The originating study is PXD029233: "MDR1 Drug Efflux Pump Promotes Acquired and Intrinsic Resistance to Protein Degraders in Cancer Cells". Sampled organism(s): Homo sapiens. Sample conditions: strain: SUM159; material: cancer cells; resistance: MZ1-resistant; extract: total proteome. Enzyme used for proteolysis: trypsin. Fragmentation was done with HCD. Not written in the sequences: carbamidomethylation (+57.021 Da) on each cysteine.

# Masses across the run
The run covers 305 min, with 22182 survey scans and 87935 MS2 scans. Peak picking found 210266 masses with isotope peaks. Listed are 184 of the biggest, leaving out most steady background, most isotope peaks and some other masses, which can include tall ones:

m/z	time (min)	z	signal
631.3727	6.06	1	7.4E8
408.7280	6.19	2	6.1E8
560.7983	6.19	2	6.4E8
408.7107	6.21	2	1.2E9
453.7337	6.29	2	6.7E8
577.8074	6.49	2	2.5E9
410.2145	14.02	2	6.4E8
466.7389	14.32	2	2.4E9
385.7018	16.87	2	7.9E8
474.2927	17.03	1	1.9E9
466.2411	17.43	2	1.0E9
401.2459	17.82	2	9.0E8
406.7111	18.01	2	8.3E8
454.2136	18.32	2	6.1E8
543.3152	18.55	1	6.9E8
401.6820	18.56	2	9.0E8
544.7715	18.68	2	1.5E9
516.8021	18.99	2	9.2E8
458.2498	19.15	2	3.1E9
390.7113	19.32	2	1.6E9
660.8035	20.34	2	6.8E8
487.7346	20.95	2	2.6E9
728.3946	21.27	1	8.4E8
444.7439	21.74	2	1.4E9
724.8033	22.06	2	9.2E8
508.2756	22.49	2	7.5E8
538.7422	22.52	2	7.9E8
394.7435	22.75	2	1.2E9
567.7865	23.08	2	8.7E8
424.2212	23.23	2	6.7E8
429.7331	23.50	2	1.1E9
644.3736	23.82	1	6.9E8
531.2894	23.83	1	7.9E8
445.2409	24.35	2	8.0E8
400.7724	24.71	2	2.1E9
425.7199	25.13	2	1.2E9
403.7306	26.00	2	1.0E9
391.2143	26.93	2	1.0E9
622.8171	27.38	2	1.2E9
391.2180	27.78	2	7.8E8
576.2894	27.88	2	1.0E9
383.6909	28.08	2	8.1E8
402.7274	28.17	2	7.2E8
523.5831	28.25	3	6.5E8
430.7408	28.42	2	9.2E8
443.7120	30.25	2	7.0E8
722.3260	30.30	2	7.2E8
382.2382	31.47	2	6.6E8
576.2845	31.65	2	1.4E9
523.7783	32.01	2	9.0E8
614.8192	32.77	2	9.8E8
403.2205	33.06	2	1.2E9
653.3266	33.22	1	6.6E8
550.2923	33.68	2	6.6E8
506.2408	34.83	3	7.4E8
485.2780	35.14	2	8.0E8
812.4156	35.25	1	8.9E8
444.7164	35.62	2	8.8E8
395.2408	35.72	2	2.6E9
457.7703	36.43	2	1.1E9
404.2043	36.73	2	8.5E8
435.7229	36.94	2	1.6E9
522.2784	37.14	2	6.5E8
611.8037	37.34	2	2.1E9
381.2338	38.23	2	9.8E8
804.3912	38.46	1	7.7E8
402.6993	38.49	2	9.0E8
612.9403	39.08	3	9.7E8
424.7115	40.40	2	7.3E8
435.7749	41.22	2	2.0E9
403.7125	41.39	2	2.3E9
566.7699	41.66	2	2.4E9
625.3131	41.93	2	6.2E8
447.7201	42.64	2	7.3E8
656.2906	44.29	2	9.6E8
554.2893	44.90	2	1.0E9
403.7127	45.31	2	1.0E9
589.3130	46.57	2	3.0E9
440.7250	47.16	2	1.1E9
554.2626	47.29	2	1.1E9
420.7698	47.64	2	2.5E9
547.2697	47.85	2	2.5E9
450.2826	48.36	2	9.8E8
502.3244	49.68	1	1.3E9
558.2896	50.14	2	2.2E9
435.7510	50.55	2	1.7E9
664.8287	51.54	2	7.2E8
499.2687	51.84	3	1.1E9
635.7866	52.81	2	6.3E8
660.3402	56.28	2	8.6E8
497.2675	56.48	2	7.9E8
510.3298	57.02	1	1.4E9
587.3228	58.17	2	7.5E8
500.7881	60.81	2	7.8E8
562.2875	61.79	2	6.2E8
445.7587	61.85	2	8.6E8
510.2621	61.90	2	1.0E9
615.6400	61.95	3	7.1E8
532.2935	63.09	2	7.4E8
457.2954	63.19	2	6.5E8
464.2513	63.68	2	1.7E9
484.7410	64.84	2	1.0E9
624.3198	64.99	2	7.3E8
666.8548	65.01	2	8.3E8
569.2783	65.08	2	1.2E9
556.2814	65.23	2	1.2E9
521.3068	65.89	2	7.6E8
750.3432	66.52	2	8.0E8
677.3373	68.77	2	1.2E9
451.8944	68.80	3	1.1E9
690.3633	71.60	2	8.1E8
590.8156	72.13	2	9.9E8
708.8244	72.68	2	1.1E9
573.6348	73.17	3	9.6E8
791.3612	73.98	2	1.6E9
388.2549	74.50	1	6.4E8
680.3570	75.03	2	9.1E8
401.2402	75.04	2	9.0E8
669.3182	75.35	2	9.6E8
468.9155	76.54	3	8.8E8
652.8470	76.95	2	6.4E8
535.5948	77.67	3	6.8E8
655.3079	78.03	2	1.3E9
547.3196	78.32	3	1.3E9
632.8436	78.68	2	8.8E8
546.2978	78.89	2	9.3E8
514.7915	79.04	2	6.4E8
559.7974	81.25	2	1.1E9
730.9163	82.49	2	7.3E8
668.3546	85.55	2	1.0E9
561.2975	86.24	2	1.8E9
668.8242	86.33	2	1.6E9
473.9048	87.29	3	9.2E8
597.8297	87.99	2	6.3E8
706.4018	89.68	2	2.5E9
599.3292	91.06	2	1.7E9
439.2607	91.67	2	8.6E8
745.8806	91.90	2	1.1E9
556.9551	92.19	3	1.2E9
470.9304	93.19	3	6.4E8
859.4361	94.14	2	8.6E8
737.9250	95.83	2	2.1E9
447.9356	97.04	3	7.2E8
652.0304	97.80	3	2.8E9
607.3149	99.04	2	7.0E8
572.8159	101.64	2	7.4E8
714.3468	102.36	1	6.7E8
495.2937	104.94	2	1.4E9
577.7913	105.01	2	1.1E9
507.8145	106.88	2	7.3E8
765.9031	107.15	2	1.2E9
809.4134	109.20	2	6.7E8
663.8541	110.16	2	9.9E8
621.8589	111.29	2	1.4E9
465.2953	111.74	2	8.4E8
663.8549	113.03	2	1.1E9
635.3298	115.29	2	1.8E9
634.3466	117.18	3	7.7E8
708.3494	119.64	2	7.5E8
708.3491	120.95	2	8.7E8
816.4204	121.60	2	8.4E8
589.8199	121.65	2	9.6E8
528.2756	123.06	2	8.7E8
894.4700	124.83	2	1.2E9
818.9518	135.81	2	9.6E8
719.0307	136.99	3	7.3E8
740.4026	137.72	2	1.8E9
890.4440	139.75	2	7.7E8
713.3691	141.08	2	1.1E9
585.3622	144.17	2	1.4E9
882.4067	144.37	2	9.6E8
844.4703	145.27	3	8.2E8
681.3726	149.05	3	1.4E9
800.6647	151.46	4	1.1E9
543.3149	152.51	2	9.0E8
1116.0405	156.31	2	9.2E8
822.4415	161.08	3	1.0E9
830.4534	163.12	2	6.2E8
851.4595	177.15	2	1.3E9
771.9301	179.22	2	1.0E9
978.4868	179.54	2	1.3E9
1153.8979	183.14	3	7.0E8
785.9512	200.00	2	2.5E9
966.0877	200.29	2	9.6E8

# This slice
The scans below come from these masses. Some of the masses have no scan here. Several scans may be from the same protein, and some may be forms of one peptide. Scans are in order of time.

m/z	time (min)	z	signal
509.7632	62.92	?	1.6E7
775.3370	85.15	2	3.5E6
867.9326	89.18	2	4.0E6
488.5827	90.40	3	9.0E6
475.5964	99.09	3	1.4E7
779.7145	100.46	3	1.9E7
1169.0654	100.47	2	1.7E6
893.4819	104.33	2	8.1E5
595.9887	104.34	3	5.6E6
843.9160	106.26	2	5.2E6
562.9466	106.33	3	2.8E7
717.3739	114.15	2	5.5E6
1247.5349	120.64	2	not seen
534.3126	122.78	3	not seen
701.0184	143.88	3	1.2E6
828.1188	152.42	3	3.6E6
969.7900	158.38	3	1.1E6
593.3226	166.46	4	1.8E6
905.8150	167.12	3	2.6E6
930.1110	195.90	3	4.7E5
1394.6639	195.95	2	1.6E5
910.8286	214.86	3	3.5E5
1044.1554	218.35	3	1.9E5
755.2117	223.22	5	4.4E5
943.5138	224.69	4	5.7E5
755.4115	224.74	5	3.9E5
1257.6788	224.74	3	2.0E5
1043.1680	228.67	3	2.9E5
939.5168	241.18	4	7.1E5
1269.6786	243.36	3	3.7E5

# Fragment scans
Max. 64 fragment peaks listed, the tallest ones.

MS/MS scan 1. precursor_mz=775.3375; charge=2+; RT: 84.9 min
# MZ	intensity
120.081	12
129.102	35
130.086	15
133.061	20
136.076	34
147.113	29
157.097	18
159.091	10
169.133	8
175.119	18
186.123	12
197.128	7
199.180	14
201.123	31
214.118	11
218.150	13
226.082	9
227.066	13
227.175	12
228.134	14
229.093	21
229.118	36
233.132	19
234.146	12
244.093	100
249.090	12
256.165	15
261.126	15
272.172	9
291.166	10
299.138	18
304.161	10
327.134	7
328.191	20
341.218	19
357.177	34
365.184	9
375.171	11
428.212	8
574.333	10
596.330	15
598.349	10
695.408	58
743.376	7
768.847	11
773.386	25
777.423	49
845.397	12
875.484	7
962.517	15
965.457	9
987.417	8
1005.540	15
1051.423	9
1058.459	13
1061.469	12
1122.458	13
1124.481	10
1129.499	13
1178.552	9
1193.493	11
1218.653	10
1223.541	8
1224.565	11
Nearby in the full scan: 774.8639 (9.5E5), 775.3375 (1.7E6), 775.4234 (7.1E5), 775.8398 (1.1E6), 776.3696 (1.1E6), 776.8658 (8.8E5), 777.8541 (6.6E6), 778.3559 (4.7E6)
Peaks accounted for: 120.081 (immonium F) | 129.102 (y1-H2O) | 130.086 (y1-NH3) | 136.076 (immonium Y) | 147.113 (y1) | 201.123 (y2-NH3) | 218.150 (y2) | 226.082 (b2-H2O) | 227.066 (b2-NH3) | 244.093 (b2) | 256.165 (LAA internal) | 357.177 (b3) | 365.184 (y3) | 428.212 (b4) | 987.417 (y8-CH4SO) | 1051.423 (y8) | 1058.459 (y9-CH4SO) | 1122.458 (y9) | 1129.499 (y10-CH4SO) | 1193.493 (y10)
Candidates:
1. DQLAADM[+15.9949]YNFM[+15.9949]AK (near certain)
From: Rho GTPase-activating protein 17 (ARHGAP17, Q68EM7)

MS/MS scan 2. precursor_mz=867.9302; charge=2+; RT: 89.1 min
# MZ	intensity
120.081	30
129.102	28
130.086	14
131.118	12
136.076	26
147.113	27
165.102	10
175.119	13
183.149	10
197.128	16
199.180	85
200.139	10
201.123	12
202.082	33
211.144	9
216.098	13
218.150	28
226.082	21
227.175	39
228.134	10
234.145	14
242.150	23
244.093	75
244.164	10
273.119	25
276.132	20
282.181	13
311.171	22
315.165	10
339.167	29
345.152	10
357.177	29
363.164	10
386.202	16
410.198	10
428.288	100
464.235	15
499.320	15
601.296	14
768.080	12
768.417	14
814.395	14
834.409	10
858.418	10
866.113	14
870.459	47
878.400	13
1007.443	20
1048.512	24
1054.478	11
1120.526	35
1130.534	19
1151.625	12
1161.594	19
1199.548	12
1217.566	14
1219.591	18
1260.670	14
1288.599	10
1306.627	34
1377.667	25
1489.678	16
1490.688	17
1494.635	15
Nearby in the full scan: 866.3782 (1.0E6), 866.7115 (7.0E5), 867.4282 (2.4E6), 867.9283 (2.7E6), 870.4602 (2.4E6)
Peaks accounted for: no assignments
Candidates: unknown

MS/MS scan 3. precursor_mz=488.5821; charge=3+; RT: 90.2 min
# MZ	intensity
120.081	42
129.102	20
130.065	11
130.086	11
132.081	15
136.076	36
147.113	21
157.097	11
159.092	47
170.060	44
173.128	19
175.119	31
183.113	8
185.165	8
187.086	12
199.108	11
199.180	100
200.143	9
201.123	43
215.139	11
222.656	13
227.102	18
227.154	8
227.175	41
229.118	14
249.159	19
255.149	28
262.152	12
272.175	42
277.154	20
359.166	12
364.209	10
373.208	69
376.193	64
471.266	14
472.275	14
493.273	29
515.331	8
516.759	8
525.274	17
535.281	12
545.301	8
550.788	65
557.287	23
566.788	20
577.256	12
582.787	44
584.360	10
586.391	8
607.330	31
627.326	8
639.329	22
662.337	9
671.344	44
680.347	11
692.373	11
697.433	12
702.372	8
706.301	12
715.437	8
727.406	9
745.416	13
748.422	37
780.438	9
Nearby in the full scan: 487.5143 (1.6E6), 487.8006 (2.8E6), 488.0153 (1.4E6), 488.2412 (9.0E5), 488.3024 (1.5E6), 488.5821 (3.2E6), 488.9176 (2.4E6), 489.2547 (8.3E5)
Peaks accounted for: 159.092 (immonium W) | 175.119 (y1) | 222.656 (y3++) | 272.175 (a2) | 493.273 (y8-CH4SO++) | 516.759 (y8-NH3++) | 525.274 (y8++) | 550.788 (y9-CH4SO++) | 582.787 (y9++) | 607.330 (y10-CH4SO++) | 639.329 (y10++) | 671.344 (y5-NH3)
Candidates:
1. WIDLTM[+15.9949]EDIRR (near certain)
From: Phosphatidylinositol transfer protein beta isoform (PITPNB, P48739)

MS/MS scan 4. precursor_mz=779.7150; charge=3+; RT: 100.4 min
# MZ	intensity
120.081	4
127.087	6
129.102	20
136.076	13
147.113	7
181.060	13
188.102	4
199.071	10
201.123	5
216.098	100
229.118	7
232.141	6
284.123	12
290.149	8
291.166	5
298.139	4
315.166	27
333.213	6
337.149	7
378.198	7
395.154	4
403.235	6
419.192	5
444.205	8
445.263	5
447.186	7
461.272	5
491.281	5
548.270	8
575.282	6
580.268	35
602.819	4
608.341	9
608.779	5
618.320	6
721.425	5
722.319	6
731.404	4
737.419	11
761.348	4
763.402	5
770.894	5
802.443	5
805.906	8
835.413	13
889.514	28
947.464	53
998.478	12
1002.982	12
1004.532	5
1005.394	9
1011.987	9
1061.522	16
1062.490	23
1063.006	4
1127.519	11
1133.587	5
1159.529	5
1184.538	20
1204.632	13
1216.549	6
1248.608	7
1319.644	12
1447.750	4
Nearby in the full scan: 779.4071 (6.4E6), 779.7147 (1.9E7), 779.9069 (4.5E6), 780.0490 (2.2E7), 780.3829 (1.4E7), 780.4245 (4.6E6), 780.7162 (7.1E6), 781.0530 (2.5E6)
Peaks accounted for: 120.081 (immonium F) | 129.102 (y1-H2O) | 136.076 (immonium Y) | 147.113 (y1) | 188.102 (a2) | 199.071 (b2-NH3) | 201.123 (VE-CO internal) | 216.098 (b2) | 229.118 (VE internal) | 284.123 (PAD internal) | 298.139 (b3-NH3) | 315.166 (b3) | 333.213 (y3) | 444.205 (b4) | 445.263 (y8++) | 447.186 (PADY internal) | 461.272 (y4) | 575.282 (PADYK internal) | 608.341 (y5) | 721.425 (y6) | 805.906 (y14++) | 889.514 (y8) | 947.464 (y17++) | 1004.532 (y9) | 1011.987 (y18++) | 1061.522 (y19++) | 1133.587 (y10) | 1248.608 (y11) | 1319.644 (y12) | 1447.750 (y13)
Candidates:
1. SQVEPADYKADEDPALFQSVK (near certain)
From: Phosphatidylinositol transfer protein beta isoform (PITPNB, P48739)

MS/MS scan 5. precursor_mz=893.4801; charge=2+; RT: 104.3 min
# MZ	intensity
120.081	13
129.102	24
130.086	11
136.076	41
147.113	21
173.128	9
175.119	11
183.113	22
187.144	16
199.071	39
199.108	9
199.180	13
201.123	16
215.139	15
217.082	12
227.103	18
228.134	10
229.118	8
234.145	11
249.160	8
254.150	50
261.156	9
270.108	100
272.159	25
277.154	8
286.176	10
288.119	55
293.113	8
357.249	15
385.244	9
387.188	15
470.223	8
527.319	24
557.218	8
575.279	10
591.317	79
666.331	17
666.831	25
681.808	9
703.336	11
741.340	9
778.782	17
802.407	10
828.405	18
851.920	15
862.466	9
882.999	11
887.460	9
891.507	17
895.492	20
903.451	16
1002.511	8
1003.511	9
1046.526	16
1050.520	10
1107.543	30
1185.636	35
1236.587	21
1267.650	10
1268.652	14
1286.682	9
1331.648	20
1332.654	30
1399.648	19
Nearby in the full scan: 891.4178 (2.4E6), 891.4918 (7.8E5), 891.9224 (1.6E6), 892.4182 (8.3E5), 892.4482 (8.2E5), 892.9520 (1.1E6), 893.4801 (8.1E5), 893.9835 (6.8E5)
Peaks accounted for: 129.102 (y1-H2O) | 130.086 (y1-NH3) | 147.113 (y1) | 254.150 (b3-H2O) | 272.159 (b3) | 387.188 (b4) | 1185.636 (y10) | 1286.682 (y11)
Candidates:
1. SAIDLTPIVVEDKEEK (very likely)
From: Chromodomain-helicase-DNA-binding protein 4 (CHD4, Q14839)

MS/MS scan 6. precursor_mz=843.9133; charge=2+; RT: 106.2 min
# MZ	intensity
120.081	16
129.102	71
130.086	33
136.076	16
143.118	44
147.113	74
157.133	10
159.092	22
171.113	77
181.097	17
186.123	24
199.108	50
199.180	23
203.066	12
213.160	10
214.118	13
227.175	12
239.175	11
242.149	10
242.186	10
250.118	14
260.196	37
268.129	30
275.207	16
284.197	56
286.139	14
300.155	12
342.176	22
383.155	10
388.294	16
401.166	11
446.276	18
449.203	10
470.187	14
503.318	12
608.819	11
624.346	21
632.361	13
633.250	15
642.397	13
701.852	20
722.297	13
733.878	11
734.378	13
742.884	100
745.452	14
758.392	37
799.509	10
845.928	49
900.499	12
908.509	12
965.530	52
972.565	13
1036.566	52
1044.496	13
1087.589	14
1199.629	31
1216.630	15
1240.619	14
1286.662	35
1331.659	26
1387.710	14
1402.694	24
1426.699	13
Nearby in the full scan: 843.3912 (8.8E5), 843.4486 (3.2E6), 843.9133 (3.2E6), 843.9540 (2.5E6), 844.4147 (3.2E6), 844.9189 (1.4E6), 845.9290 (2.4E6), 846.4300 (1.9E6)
Peaks accounted for: 129.102 (y1-H2O) | 130.086 (y1-NH3) | 136.076 (immonium Y) | 147.113 (y1) | 203.066 (b2) | 268.129 (PTS-H2O internal) | 275.207 (y2) | 286.139 (PTS internal) | 383.155 (b4-H2O) | 388.294 (y3) | 401.166 (b4) | 449.203 (PTSY internal) | 470.187 (b5-H2O) | 503.318 (y4) | 632.361 (y5) | 633.250 (b6-H2O) | 722.297 (b7) | 733.878 (y13-H2O++) | 734.378 (y13-NH3++) | 742.884 (y13++) | 745.452 (y6) | 908.509 (y7) | 965.530 (y8) | 1036.566 (y9) | 1199.629 (y10) | 1286.662 (y11) | 1387.710 (y12)
Candidates:
1. SDPTSYAGYIEDLKK (near certain)
From: Sodium/potassium-transporting ATPase subunit beta-3 (ATP1B3, P54709)
Likely co-fragmented peptide: GILADEDSSRPVWLK (2+, m/z 843.45): 171.113 (b2) | 260.196 (y2) | 284.197 (b3) | 446.276 (y3) | 642.397 (y5) | 972.565 (y8) | 1044.496 (b10) | 1087.589 (y9) | 1216.630 (y10) | 1240.619 (b12) | 1331.659 (y11) | 1402.694 (y12) | 1426.699 (b13)

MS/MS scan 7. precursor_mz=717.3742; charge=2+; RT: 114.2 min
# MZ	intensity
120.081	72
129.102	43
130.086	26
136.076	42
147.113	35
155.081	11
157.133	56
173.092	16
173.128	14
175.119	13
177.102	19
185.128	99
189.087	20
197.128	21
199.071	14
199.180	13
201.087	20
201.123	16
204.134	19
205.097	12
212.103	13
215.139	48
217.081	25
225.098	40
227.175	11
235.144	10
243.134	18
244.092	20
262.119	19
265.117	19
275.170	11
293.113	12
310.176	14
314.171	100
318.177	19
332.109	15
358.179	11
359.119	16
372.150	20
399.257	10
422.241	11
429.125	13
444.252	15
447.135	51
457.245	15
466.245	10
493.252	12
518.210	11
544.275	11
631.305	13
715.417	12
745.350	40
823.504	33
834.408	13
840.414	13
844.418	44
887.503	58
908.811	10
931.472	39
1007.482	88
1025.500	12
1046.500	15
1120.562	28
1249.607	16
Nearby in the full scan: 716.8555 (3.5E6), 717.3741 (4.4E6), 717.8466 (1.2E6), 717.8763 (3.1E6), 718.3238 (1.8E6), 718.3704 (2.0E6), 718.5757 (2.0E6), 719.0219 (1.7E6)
Peaks accounted for: 120.081 (immonium F) | 129.102 (y1-H2O) | 130.086 (y1-NH3) | 136.076 (immonium Y) | 147.113 (y1) | 157.133 (a2) | 173.092 (AE-CO internal) | 185.128 (b2) | 201.087 (AE internal) | 215.139 (EI-CO internal) | 243.134 (EI internal) | 310.176 (y2) | 314.171 (b3) | 457.245 (y3) | 544.275 (y4) | 631.305 (y5) | 745.350 (y6) | 844.418 (y7) | 1007.482 (y8) | 1120.562 (y9) | 1249.607 (y10)
Candidates:
1. LAEIYVNSSFYK (near certain)
From: Broad substrate specificity ATP-binding cassette transporter ABCG2 (ABCG2, Q9UNQ0)

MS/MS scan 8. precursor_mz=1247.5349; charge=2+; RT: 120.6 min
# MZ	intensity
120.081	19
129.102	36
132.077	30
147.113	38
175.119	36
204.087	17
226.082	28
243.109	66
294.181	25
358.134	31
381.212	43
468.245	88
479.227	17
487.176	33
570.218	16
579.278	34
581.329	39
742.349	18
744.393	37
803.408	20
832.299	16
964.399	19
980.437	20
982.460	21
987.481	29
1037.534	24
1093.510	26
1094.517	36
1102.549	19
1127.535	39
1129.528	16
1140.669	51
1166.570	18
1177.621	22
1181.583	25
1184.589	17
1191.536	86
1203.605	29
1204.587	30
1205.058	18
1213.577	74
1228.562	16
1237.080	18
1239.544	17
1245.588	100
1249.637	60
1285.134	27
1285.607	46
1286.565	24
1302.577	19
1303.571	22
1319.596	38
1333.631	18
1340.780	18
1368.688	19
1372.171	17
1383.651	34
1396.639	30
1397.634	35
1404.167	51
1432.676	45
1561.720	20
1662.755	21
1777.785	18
Peaks accounted for: 120.081 (immonium F) | 129.102 (y1-H2O) | 147.113 (y1) | 226.082 (b2-NH3) | 243.109 (b2) | 294.181 (y2) | 358.134 (b3) | 381.212 (y3) | 468.245 (y4) | 487.176 (b4) | 570.218 (b5-H2O) | 581.329 (y5) | 744.393 (y6) | 832.299 (b7) | 987.481 (y8) | 1127.535 (y10-CH4SO) | 1191.536 (y10) | 1302.577 (y11-NH3) | 1303.571 (y11-NH3 isotope) | 1319.596 (y11) | 1368.688 (y12-CH4SO) | 1432.676 (y12) | 1561.720 (y13) | 1662.755 (y14) | 1777.785 (y15)
Candidates:
1. NQDETEDTELQGM[+15.9949]NEYLSSFK (near certain)
From: Chromodomain-helicase-DNA-binding protein 4 (CHD4, Q14839)

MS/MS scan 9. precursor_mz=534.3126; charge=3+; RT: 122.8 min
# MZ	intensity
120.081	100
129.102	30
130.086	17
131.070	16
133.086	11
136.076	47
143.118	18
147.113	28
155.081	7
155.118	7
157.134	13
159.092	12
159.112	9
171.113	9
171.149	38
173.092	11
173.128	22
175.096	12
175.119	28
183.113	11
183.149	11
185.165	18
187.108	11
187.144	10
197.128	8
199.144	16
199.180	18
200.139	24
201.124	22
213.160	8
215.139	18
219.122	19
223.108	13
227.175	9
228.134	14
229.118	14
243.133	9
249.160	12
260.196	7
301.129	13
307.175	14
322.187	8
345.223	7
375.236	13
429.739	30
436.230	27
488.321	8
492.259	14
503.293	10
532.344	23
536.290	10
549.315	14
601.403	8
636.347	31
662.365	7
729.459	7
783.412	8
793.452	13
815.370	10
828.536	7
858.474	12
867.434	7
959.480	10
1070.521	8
Peaks accounted for: 175.119 (y1) | 200.139 (a2) | 228.134 (b2) | 375.236 (y3) | 488.321 (y4) | 601.403 (y5)
Candidates:
1. QVINSGKICLLSLR (very likely)
From: Protein PALS1 (PALS1, Q8N3R9)
Likely co-fragmented peptide: NLYHSEAFSINFR (3+, m/z 533.27): 322.187 (y2) | 436.230 (y3) | 549.315 (y4) | 636.347 (y5) | 783.412 (y6) | 815.370 (b7) | 1070.521 (y9)

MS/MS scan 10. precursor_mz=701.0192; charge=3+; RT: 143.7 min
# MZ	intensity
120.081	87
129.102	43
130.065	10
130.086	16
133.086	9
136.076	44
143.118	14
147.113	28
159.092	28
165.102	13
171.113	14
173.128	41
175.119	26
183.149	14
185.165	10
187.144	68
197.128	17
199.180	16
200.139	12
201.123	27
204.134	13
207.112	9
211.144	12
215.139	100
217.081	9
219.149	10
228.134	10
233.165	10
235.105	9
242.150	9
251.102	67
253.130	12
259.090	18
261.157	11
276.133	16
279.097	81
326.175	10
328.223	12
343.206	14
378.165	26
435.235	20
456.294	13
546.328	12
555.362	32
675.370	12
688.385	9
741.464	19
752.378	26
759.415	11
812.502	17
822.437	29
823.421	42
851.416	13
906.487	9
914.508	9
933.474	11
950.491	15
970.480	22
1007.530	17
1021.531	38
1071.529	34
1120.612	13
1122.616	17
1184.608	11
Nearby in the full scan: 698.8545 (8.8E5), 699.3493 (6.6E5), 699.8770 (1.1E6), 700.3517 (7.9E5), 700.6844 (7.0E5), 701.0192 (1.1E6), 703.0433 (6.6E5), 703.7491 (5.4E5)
Peaks accounted for: 175.119 (y1) | 259.090 (b2) | 343.206 (y3) | 456.294 (y4) | 555.362 (y5) | 741.464 (y7) | 812.502 (y8)
Candidates:
1. EEVPEGM[+15.9949]EEAAVASVVLPAR selected as M+2 (very likely)
From: Bcl-2-like protein 13 (BCL2L13, Q9BXK5)

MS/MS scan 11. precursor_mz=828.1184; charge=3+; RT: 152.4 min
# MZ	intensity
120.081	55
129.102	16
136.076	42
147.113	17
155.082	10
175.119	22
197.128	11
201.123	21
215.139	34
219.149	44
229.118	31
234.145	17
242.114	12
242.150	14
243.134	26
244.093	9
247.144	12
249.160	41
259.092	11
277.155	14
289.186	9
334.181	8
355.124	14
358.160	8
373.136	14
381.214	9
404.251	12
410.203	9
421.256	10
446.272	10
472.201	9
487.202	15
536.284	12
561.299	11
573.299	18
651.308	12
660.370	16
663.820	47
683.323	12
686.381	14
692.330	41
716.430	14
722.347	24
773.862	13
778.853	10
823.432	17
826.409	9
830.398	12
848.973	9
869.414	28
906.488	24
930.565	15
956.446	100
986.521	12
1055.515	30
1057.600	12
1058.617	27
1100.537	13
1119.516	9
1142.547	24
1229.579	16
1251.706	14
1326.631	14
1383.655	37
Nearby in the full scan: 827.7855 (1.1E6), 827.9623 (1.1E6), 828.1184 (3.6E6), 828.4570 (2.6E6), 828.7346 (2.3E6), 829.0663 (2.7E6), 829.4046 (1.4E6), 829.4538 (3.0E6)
Peaks accounted for: 129.102 (y1-H2O) | 147.113 (y1) | 215.139 (a2) | 243.134 (b2) | 573.299 (y7) | 686.381 (y8) | 848.973 (y18++) | 906.488 (y19++) | 1251.706 (y14)
Candidates:
1. EILSNIN[+0.9840]GIM[+15.9949]KPGLNAILGPTGGGK selected as M+1 (likely)
From: Broad substrate specificity ATP-binding cassette transporter ABCG2 (ABCG2, Q9UNQ0), if the peptide is right

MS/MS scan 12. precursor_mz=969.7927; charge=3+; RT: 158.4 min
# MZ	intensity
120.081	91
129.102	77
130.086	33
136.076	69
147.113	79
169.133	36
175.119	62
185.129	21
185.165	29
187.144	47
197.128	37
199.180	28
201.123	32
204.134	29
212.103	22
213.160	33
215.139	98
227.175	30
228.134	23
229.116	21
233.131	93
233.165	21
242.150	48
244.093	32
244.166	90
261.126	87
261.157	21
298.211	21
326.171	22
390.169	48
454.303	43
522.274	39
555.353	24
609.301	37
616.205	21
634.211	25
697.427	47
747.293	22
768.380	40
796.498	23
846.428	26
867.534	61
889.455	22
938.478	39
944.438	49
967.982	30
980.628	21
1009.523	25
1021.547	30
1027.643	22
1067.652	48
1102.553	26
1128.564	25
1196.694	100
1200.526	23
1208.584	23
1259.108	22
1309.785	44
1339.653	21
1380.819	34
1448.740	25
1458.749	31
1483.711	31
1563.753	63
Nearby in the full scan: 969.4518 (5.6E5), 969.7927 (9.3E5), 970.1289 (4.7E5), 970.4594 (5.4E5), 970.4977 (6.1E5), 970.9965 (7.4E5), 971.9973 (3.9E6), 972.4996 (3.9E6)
Peaks accounted for: 120.081 (immonium F) | 129.102 (y1-H2O) | 130.086 (y1-NH3) | 147.113 (y1) | 197.128 (b2-CH4SO) | 233.131 (a2) | 244.093 (GDA internal) | 261.126 (b2) | 298.211 (LAL internal) | 326.171 (b3-CH4SO) | 390.169 (b3) | 1102.553 (y9) | 1128.564 (y20++) | 1208.584 (y21++) | 1259.108 (y22++)
Candidates:
1. M[+15.9949]LETCGDAENQLALELSQHEVFVEK selected as M+1 (very likely)
From: Rho GTPase-activating protein 17 (ARHGAP17, Q68EM7)

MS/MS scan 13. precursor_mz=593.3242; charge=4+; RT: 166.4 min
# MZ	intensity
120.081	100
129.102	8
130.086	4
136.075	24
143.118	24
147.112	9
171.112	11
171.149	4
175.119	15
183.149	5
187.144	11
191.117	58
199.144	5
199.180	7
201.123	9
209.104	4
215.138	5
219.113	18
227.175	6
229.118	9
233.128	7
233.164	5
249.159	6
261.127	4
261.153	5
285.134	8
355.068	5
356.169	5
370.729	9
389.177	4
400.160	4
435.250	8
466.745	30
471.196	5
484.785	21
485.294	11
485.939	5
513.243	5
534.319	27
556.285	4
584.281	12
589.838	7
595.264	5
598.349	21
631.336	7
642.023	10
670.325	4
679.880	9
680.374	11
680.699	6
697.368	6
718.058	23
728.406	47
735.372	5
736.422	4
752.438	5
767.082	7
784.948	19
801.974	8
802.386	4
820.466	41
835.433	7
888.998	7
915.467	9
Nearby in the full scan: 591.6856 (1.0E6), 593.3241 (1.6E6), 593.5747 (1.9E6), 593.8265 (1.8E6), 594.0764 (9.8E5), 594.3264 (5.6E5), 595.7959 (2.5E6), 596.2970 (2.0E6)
Peaks accounted for: 120.081 (immonium F) | 136.075 (immonium Y) | 171.149 (VV-CO internal) | 175.119 (y1) | 191.117 (a2) | 199.144 (VV internal) | 201.123 (LD-CO internal) | 209.104 (HA internal) | 219.113 (b2) | 229.118 (LD internal) | 285.134 (FH internal) | 356.169 (FHA internal) | 370.729 (y6++) | 400.160 (DFH internal) | 435.250 (y7++) | 471.196 (DFHA internal) | 484.785 (y8++) | 485.939 (y12+++) | 513.243 (LDFH internal) | 534.319 (y9++) | 589.838 (y10-NH3++) | 598.349 (y10++) | 642.023 (y16+++) | 679.880 (y11++) | 718.058 (y18+++) | 728.406 (y12++) | 767.082 (y19+++) | 784.948 (y13++) | 802.386 (b7) | 820.466 (y14++) | 888.998 (y15++) | 915.467 (b8)
Candidates:
1. AFLDFHALPYQVVEVNPVRR (near certain)
From: Prostaglandin E synthase 2 (PTGES2, Q9H7Z7)

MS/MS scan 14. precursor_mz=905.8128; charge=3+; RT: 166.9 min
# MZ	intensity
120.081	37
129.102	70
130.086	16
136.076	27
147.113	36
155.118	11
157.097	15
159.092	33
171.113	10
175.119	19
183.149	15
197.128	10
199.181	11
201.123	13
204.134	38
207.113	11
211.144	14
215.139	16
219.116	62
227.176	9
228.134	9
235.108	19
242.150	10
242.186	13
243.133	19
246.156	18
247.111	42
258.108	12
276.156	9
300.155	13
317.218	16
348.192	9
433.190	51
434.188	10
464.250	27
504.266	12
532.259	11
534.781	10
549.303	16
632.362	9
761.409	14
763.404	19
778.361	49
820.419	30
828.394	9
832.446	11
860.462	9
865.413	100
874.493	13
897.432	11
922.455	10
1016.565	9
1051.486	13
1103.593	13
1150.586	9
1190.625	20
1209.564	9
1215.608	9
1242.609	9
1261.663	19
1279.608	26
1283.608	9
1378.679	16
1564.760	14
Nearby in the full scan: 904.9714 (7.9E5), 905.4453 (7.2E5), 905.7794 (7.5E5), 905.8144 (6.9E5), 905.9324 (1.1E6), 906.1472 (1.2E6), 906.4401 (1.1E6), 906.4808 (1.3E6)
Peaks accounted for: 129.102 (y1-H2O) | 130.086 (y1-NH3) | 147.113 (y1) | 204.134 (y2) | 242.186 (b2) | 317.218 (y3) | 632.362 (y6) | 761.409 (y7) | 763.404 (b14++) | 874.493 (y8) | 1103.593 (y10) | 1190.625 (y11) | 1261.663 (y12)
Candidates:
1. KLPLTALAQNM[+15.9949]QEASTQLEDSLLGK (very likely)
From: Rho GTPase-activating protein 17 (ARHGAP17, Q68EM7)

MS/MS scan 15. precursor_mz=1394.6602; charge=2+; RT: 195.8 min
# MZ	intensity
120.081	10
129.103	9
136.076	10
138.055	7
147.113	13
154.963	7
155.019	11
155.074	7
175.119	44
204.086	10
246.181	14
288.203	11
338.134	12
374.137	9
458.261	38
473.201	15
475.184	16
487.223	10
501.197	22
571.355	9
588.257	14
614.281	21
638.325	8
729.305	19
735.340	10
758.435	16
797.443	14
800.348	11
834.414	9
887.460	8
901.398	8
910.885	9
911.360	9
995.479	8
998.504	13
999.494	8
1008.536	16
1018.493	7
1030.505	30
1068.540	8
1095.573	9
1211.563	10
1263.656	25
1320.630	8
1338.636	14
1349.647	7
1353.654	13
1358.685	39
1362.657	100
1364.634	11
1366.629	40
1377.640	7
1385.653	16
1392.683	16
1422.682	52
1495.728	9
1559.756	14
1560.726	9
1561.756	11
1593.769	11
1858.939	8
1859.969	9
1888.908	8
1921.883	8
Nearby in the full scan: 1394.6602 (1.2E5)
Peaks accounted for: 136.076 (immonium Y) | 175.119 (y1) | 288.203 (y2) | 338.134 (b3) | 473.201 (a4) | 501.197 (b4) | 614.281 (b5) | 729.305 (b6) | 758.435 (y6) | 800.348 (b7) | 901.398 (b8) | 998.504 (y18-CH4SO++) | 1030.505 (y18++) | 1211.563 (b12-H2O) | 1338.636 (a13) | 1358.685 (y11-CH4SO) | 1362.657 (prec-CH4SO++) | 1366.629 (b13) | 1385.653 (prec-H2O++) | 1422.682 (y11) | 1559.756 (y12)
Candidates:
1. [-17.0265]-QPEYLDATGGTLHPYQM[+15.9949]EGLNWLR (near certain)
From: Chromodomain-helicase-DNA-binding protein 4 (CHD4, Q14839)

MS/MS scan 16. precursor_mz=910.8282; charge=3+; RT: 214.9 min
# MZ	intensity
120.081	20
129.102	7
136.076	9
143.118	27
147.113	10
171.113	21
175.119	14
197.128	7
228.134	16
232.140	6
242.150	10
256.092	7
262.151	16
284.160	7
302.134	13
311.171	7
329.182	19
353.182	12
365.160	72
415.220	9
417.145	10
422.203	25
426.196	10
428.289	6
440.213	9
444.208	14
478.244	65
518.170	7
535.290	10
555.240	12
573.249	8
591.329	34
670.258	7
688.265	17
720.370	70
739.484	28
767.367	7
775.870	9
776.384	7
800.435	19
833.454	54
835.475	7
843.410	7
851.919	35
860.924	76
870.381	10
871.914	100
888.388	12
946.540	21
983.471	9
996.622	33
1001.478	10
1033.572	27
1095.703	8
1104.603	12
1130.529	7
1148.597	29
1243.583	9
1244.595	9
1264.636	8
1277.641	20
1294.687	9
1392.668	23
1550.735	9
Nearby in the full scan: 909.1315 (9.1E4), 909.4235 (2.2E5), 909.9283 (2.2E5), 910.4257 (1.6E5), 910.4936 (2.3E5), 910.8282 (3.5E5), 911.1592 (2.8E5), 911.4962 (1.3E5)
Peaks accounted for: 120.081 (immonium F) | 175.119 (y1) | 232.140 (y2) | 739.484 (y7) | 800.435 (b8) | 996.622 (y10)
Candidates:
1. VM[+15.9949]AQALGIPATECEFVGSLPVIVVGR selected as M+1 (toss-up)
From: Lysophospholipid acyltransferase LPCAT4 (LPCAT4, Q643R3), if the peptide is right

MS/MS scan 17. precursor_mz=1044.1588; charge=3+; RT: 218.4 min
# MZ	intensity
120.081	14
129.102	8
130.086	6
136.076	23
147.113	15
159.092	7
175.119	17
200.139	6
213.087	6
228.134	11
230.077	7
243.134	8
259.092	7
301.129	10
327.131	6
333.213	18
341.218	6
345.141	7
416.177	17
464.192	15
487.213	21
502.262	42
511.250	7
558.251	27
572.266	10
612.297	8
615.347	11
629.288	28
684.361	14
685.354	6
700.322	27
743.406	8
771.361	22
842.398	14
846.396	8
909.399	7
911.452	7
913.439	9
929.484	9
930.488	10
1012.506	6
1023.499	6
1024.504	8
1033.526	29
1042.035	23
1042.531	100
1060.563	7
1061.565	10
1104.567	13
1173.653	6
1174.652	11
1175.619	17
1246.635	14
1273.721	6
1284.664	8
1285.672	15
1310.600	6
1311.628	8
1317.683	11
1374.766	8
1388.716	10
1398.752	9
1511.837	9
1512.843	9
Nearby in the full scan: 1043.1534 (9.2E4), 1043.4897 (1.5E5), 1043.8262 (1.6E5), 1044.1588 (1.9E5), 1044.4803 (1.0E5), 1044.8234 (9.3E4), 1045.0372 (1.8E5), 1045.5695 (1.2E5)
Peaks accounted for: no assignments
Candidates: not identified

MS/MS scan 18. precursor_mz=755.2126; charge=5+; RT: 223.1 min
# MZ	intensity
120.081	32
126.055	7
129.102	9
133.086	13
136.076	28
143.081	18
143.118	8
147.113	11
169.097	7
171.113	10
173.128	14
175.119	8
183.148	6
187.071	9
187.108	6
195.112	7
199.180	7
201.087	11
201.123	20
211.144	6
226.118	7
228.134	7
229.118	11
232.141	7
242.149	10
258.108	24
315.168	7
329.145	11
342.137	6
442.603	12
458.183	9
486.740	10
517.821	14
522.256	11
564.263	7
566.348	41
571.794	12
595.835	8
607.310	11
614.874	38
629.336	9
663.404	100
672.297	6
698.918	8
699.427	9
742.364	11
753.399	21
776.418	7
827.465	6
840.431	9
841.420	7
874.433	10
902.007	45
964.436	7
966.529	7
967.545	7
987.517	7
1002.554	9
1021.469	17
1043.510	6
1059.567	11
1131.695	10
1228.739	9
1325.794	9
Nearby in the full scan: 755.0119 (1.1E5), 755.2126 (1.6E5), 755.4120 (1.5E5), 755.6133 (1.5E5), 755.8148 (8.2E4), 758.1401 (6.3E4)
Peaks accounted for: 129.102 (y1-H2O) | 147.113 (y1) | 242.149 (VAA internal) | 315.168 (GASV internal) | 342.137 (b5-H2O) | 442.603 (y12+++) | 517.821 (y9++) | 566.348 (y10++) | 614.874 (y11++) | 663.404 (y12++) | 698.918 (y13++) | 1043.510 (b14) | 1131.695 (y10) | 1228.739 (y11) | 1325.794 (y12)
Candidates:
1. GSSGASVAAAAAAAVAVVESM[+15.9949]VTATEVAPPPPPVEVPIRK selected as M+1 (toss-up)
From: Chromodomain-helicase-DNA-binding protein 4 (CHD4, Q14839), if the peptide is right

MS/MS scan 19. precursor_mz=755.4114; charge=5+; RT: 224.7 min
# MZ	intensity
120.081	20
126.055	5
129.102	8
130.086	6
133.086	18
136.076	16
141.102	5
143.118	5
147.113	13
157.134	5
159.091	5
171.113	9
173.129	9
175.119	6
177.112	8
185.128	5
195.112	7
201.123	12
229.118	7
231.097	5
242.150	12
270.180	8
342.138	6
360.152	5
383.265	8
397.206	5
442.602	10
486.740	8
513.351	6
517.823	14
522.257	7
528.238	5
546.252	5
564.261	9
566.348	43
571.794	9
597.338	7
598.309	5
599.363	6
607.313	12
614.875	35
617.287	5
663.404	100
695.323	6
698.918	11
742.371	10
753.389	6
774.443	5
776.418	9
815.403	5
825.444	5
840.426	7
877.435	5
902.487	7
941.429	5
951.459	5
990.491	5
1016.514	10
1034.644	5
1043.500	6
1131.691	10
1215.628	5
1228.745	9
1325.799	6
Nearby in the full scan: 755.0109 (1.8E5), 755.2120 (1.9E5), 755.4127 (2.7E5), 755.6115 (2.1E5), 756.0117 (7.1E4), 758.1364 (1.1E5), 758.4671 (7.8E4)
Peaks accounted for: 129.102 (y1-H2O) | 130.086 (y1-NH3) | 143.118 (VA-CO internal) | 147.113 (y1) | 171.113 (VA internal) | 173.129 (VT-CO internal) | 195.112 (PP internal) | 201.123 (VT internal) | 229.118 (VE internal) | 231.097 (TE internal) | 242.150 (VAA internal) | 270.180 (VAV internal) | 342.138 (b5-H2O) | 360.152 (b5) | 397.206 (EVAP internal) | 442.602 (y12+++) | 513.351 (y4) | 517.823 (y9++) | 528.238 (b7-H2O) | 546.252 (b7) | 566.348 (y10++) | 614.875 (y11++) | 617.287 (b8) | 663.404 (y12++) | 698.918 (y13++) | 1034.644 (y9) | 1043.500 (b14) | 1131.691 (y10) | 1228.745 (y11) | 1325.799 (y12)
Candidates:
1. GSSGASVAAAAAAAVAVVESM[+15.9949]VTATEVAPPPPPVEVPIRK selected as M+2 (very likely)
From: Chromodomain-helicase-DNA-binding protein 4 (CHD4, Q14839)

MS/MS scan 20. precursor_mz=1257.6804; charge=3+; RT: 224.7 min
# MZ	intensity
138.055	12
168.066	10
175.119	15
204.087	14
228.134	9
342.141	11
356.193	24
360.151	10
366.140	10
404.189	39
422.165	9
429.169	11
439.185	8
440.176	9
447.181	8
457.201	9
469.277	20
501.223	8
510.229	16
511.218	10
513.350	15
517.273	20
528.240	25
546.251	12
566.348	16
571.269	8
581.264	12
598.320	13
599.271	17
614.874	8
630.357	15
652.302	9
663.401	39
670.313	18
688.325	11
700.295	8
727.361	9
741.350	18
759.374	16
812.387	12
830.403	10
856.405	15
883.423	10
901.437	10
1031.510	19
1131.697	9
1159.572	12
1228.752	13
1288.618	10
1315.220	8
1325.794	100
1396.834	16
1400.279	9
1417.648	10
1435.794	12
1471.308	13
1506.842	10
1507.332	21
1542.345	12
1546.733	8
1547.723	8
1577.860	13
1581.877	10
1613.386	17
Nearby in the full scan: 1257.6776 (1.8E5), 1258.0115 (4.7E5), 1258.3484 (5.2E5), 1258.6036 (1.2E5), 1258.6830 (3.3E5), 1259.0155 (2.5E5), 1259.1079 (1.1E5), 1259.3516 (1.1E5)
Peaks accounted for: 342.141 (b5-H2O) | 360.151 (b5) | 429.169 (b6-H2O) | 447.181 (b6) | 513.350 (y4) | 528.240 (b7-H2O) | 546.251 (b7) | 566.348 (y10++) | 599.271 (b8-H2O) | 614.874 (y11++) | 663.401 (y12++) | 670.313 (b9-H2O) | 688.325 (b9) | 741.350 (b10-H2O) | 812.387 (b11-H2O) | 830.403 (b11) | 883.423 (b12-H2O) | 901.437 (b12) | 1131.697 (y10) | 1228.752 (y11) | 1315.220 (y25++) | 1325.794 (y12) | 1396.834 (y13) | 1400.279 (y27++) | 1435.794 (y28++) | 1471.308 (y29++) | 1506.842 (y30++) | 1507.332 (y30++ isotope) | 1542.345 (y31++) | 1577.860 (y32++) | 1613.386 (y33++)
Candidates:
1. GSSGASVAAAAAAAVAVVESM[+15.9949]VTATEVAPPPPPVEVPIRK (very likely)
From: Chromodomain-helicase-DNA-binding protein 4 (CHD4, Q14839)

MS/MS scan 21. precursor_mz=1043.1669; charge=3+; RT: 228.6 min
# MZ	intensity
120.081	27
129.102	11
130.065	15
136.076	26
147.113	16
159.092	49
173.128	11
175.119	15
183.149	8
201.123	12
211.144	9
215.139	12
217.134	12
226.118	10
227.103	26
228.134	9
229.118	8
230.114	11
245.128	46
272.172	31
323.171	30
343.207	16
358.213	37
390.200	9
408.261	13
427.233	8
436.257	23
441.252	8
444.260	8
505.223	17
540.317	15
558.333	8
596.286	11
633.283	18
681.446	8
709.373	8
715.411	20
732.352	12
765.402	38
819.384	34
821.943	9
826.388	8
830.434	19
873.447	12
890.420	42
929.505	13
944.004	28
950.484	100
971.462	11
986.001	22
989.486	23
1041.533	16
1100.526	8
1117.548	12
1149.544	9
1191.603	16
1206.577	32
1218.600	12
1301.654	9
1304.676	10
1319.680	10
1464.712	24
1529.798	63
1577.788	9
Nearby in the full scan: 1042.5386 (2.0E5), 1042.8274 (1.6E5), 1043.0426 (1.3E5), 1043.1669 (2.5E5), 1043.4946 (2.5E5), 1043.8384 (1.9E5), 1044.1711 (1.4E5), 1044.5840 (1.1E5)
Peaks accounted for: 120.081 (immonium F) | 129.102 (y1-H2O) | 136.076 (immonium Y) | 147.113 (y1) | 159.092 (immonium W) | 215.139 (a2) | 390.200 (y3) | 505.223 (y4) | 633.283 (y5) | 732.352 (y6) | 819.384 (y7) | 826.388 (b7) | 890.420 (y8) | 971.462 (y9-H2O) | 989.486 (y9) | 1100.526 (y18++) | 1117.548 (y10) | 1218.600 (y11) | 1301.654 (b11) | 1464.712 (b12)
Candidates:
1. ELPEPLM[+15.9949]TFNLYEEWTQVASVQDQDK selected as M+1 (very likely)
From: Rho GTPase-activating protein 17 (ARHGAP17, Q68EM7)

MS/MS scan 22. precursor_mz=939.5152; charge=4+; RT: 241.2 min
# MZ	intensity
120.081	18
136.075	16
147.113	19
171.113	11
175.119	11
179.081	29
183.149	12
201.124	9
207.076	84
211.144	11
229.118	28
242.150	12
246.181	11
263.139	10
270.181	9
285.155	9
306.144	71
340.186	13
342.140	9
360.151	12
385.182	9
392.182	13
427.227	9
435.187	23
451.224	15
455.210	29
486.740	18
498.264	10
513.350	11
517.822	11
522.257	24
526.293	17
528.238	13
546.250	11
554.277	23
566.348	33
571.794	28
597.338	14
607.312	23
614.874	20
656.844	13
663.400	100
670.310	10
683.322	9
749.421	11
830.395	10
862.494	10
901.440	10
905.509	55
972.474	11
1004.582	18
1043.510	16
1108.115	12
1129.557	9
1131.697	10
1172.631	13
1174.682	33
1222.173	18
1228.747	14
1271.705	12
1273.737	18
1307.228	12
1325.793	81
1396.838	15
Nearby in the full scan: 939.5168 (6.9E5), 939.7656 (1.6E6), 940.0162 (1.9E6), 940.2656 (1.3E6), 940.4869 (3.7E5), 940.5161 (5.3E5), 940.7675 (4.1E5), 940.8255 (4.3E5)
Compared with scan 20, the neutral mass is about 15.99 Da lighter. Shared peaks include that scan's y4, y10, y10++, y11, y11++, y12, y12++ and y13. Shifted by that mass, divided by the ion's charge: scan 20's y25++ to 1307.228.
Peaks accounted for: 147.113 (y1) | 242.150 (VAA internal) | 270.181 (VAV internal) | 285.155 (AAAA internal) | 342.140 (b5-H2O) | 360.151 (b5) | 513.350 (y4) | 517.822 (y9++) | 528.238 (b7-H2O) | 546.250 (b7) | 566.348 (y10++) | 614.874 (y11++) | 663.400 (y12++) | 670.310 (b9-H2O) | 830.395 (b11) | 901.440 (b12) | 972.474 (b13) | 1043.510 (b14) | 1108.115 (y21++) | 1131.697 (y10) | 1172.631 (y22++) | 1222.173 (y23++) | 1228.747 (y11) | 1271.705 (y24++) | 1307.228 (y25++) | 1325.793 (y12) | 1396.838 (y13)
Candidates:
1. GSSGASVAAAAAAAVAVVESMVTATEVAPPPPPVEVPIRK (very likely)
From: Chromodomain-helicase-DNA-binding protein 4 (CHD4, Q14839)

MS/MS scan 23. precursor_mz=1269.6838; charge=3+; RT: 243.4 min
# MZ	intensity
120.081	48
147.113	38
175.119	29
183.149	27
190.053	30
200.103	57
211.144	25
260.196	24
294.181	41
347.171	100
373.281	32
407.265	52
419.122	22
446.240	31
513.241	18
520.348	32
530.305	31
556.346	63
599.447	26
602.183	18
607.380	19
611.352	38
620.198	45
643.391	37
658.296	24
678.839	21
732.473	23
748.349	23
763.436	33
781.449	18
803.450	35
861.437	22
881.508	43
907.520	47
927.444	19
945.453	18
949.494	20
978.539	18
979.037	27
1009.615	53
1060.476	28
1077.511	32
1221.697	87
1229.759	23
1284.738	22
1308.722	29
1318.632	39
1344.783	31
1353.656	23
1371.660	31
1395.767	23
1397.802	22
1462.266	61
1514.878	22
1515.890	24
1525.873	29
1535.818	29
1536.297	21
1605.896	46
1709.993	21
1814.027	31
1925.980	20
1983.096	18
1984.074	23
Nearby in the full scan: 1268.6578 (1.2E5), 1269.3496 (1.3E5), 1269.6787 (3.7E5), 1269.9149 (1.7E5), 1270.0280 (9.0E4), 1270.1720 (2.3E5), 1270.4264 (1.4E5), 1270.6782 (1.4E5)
Peaks accounted for: 120.081 (immonium F) | 147.113 (y1) | 260.196 (y2) | 373.281 (y3) | 599.447 (y5) | 748.349 (b7) | 861.437 (b8) | 907.520 (y18++) | 1077.511 (b10) | 1344.783 (y13) | 1514.878 (y15) | 1515.890 (y15 isotope) | 1814.027 (y18)
Candidates:
1. TSIGM[+15.9949]ELITDPSILFLDEPTTGLDSSTANAVLLLLK selected as M+2 (very likely)
From: Broad substrate specificity ATP-binding cassette transporter ABCG2 (ABCG2, Q9UNQ0)

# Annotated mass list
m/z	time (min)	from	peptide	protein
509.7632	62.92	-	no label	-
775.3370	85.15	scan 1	DQLAADM[+15.9949]YNFM[+15.9949]AK	ARHGAP17
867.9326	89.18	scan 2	no label	-
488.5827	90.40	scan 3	WIDLTM[+15.9949]EDIRR	PITPNB
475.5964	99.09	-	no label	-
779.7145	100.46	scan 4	SQVEPADYKADEDPALFQSVK	PITPNB
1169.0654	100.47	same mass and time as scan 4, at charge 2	SQVEPADYKADEDPALFQSVK	PITPNB
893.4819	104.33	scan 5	SAIDLTPIVVEDKEEK	CHD4
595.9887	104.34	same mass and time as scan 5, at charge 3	SAIDLTPIVVEDKEEK	CHD4
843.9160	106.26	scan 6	SDPTSYAGYIEDLKK	ATP1B3
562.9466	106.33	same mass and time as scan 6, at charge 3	SDPTSYAGYIEDLKK	ATP1B3
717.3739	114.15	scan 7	LAEIYVNSSFYK	ABCG2
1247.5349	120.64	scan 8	NQDETEDTELQGM[+15.9949]NEYLSSFK	CHD4
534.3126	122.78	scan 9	QVINSGKICLLSLR	PALS1
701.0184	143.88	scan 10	EEVPEGM[+15.9949]EEAAVASVVLPAR selected as M+2	BCL2L13
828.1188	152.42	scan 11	EILSNIN[+0.9840]GIM[+15.9949]KPGLNAILGPTGGGK selected as M+1 (uncertain)	ABCG2, if the peptide is right
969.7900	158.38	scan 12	M[+15.9949]LETCGDAENQLALELSQHEVFVEK selected as M+1	ARHGAP17
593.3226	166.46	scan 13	AFLDFHALPYQVVEVNPVRR	PTGES2
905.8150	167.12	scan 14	KLPLTALAQNM[+15.9949]QEASTQLEDSLLGK	ARHGAP17
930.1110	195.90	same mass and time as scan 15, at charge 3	[-17.0265]-QPEYLDATGGTLHPYQM[+15.9949]EGLNWLR	CHD4
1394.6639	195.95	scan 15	[-17.0265]-QPEYLDATGGTLHPYQM[+15.9949]EGLNWLR	CHD4
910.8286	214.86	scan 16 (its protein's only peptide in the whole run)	VM[+15.9949]AQALGIPATECEFVGSLPVIVVGR selected as M+1 (uncertain)	LPCAT4, if the peptide is right (rests on one peptide)
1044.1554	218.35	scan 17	no label	-
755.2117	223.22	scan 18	GSSGASVAAAAAAAVAVVESM[+15.9949]VTATEVAPPPPPVEVPIRK selected as M+1 (uncertain)	CHD4, if the peptide is right
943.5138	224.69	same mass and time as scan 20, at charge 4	GSSGASVAAAAAAAVAVVESM[+15.9949]VTATEVAPPPPPVEVPIRK	CHD4
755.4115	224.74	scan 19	GSSGASVAAAAAAAVAVVESM[+15.9949]VTATEVAPPPPPVEVPIRK selected as M+2	CHD4
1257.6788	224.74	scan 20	GSSGASVAAAAAAAVAVVESM[+15.9949]VTATEVAPPPPPVEVPIRK	CHD4
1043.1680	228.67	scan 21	ELPEPLM[+15.9949]TFNLYEEWTQVASVQDQDK selected as M+1	ARHGAP17
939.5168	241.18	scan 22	GSSGASVAAAAAAAVAVVESMVTATEVAPPPPPVEVPIRK	CHD4
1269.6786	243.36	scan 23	TSIGM[+15.9949]ELITDPSILFLDEPTTGLDSSTANAVLLLLK selected as M+2	ABCG2

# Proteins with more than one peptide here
- Scans 1, 12, 14 and 21: 4 peptides of Rho GTPase-activating protein 17 (ARHGAP17, Q68EM7). These scans cover residues 68-117, 192-204 and 330-355 of its 881 residues.
- Scans 3 and 4: 2 peptides of Phosphatidylinositol transfer protein beta isoform (PITPNB, P48739). These scans cover residues 147-167 and 235-245 of its 271 residues.
- Scans 5, 8, 15, 19, 20 and 22: 4 peptides of Chromodomain-helicase-DNA-binding protein 4 (CHD4, Q14839). These scans cover residues 220-259, 715-738, 1261-1281 and 1648-1663 of its 1912 residues. Scan 18 may belong here too.
- Scans 7 and 23: 2 peptides of Broad substrate specificity ATP-binding cassette transporter ABCG2 (ABCG2, Q9UNQ0). These scans cover residues 194-229 and 332-343 of its 655 residues. Scan 11 may belong here too.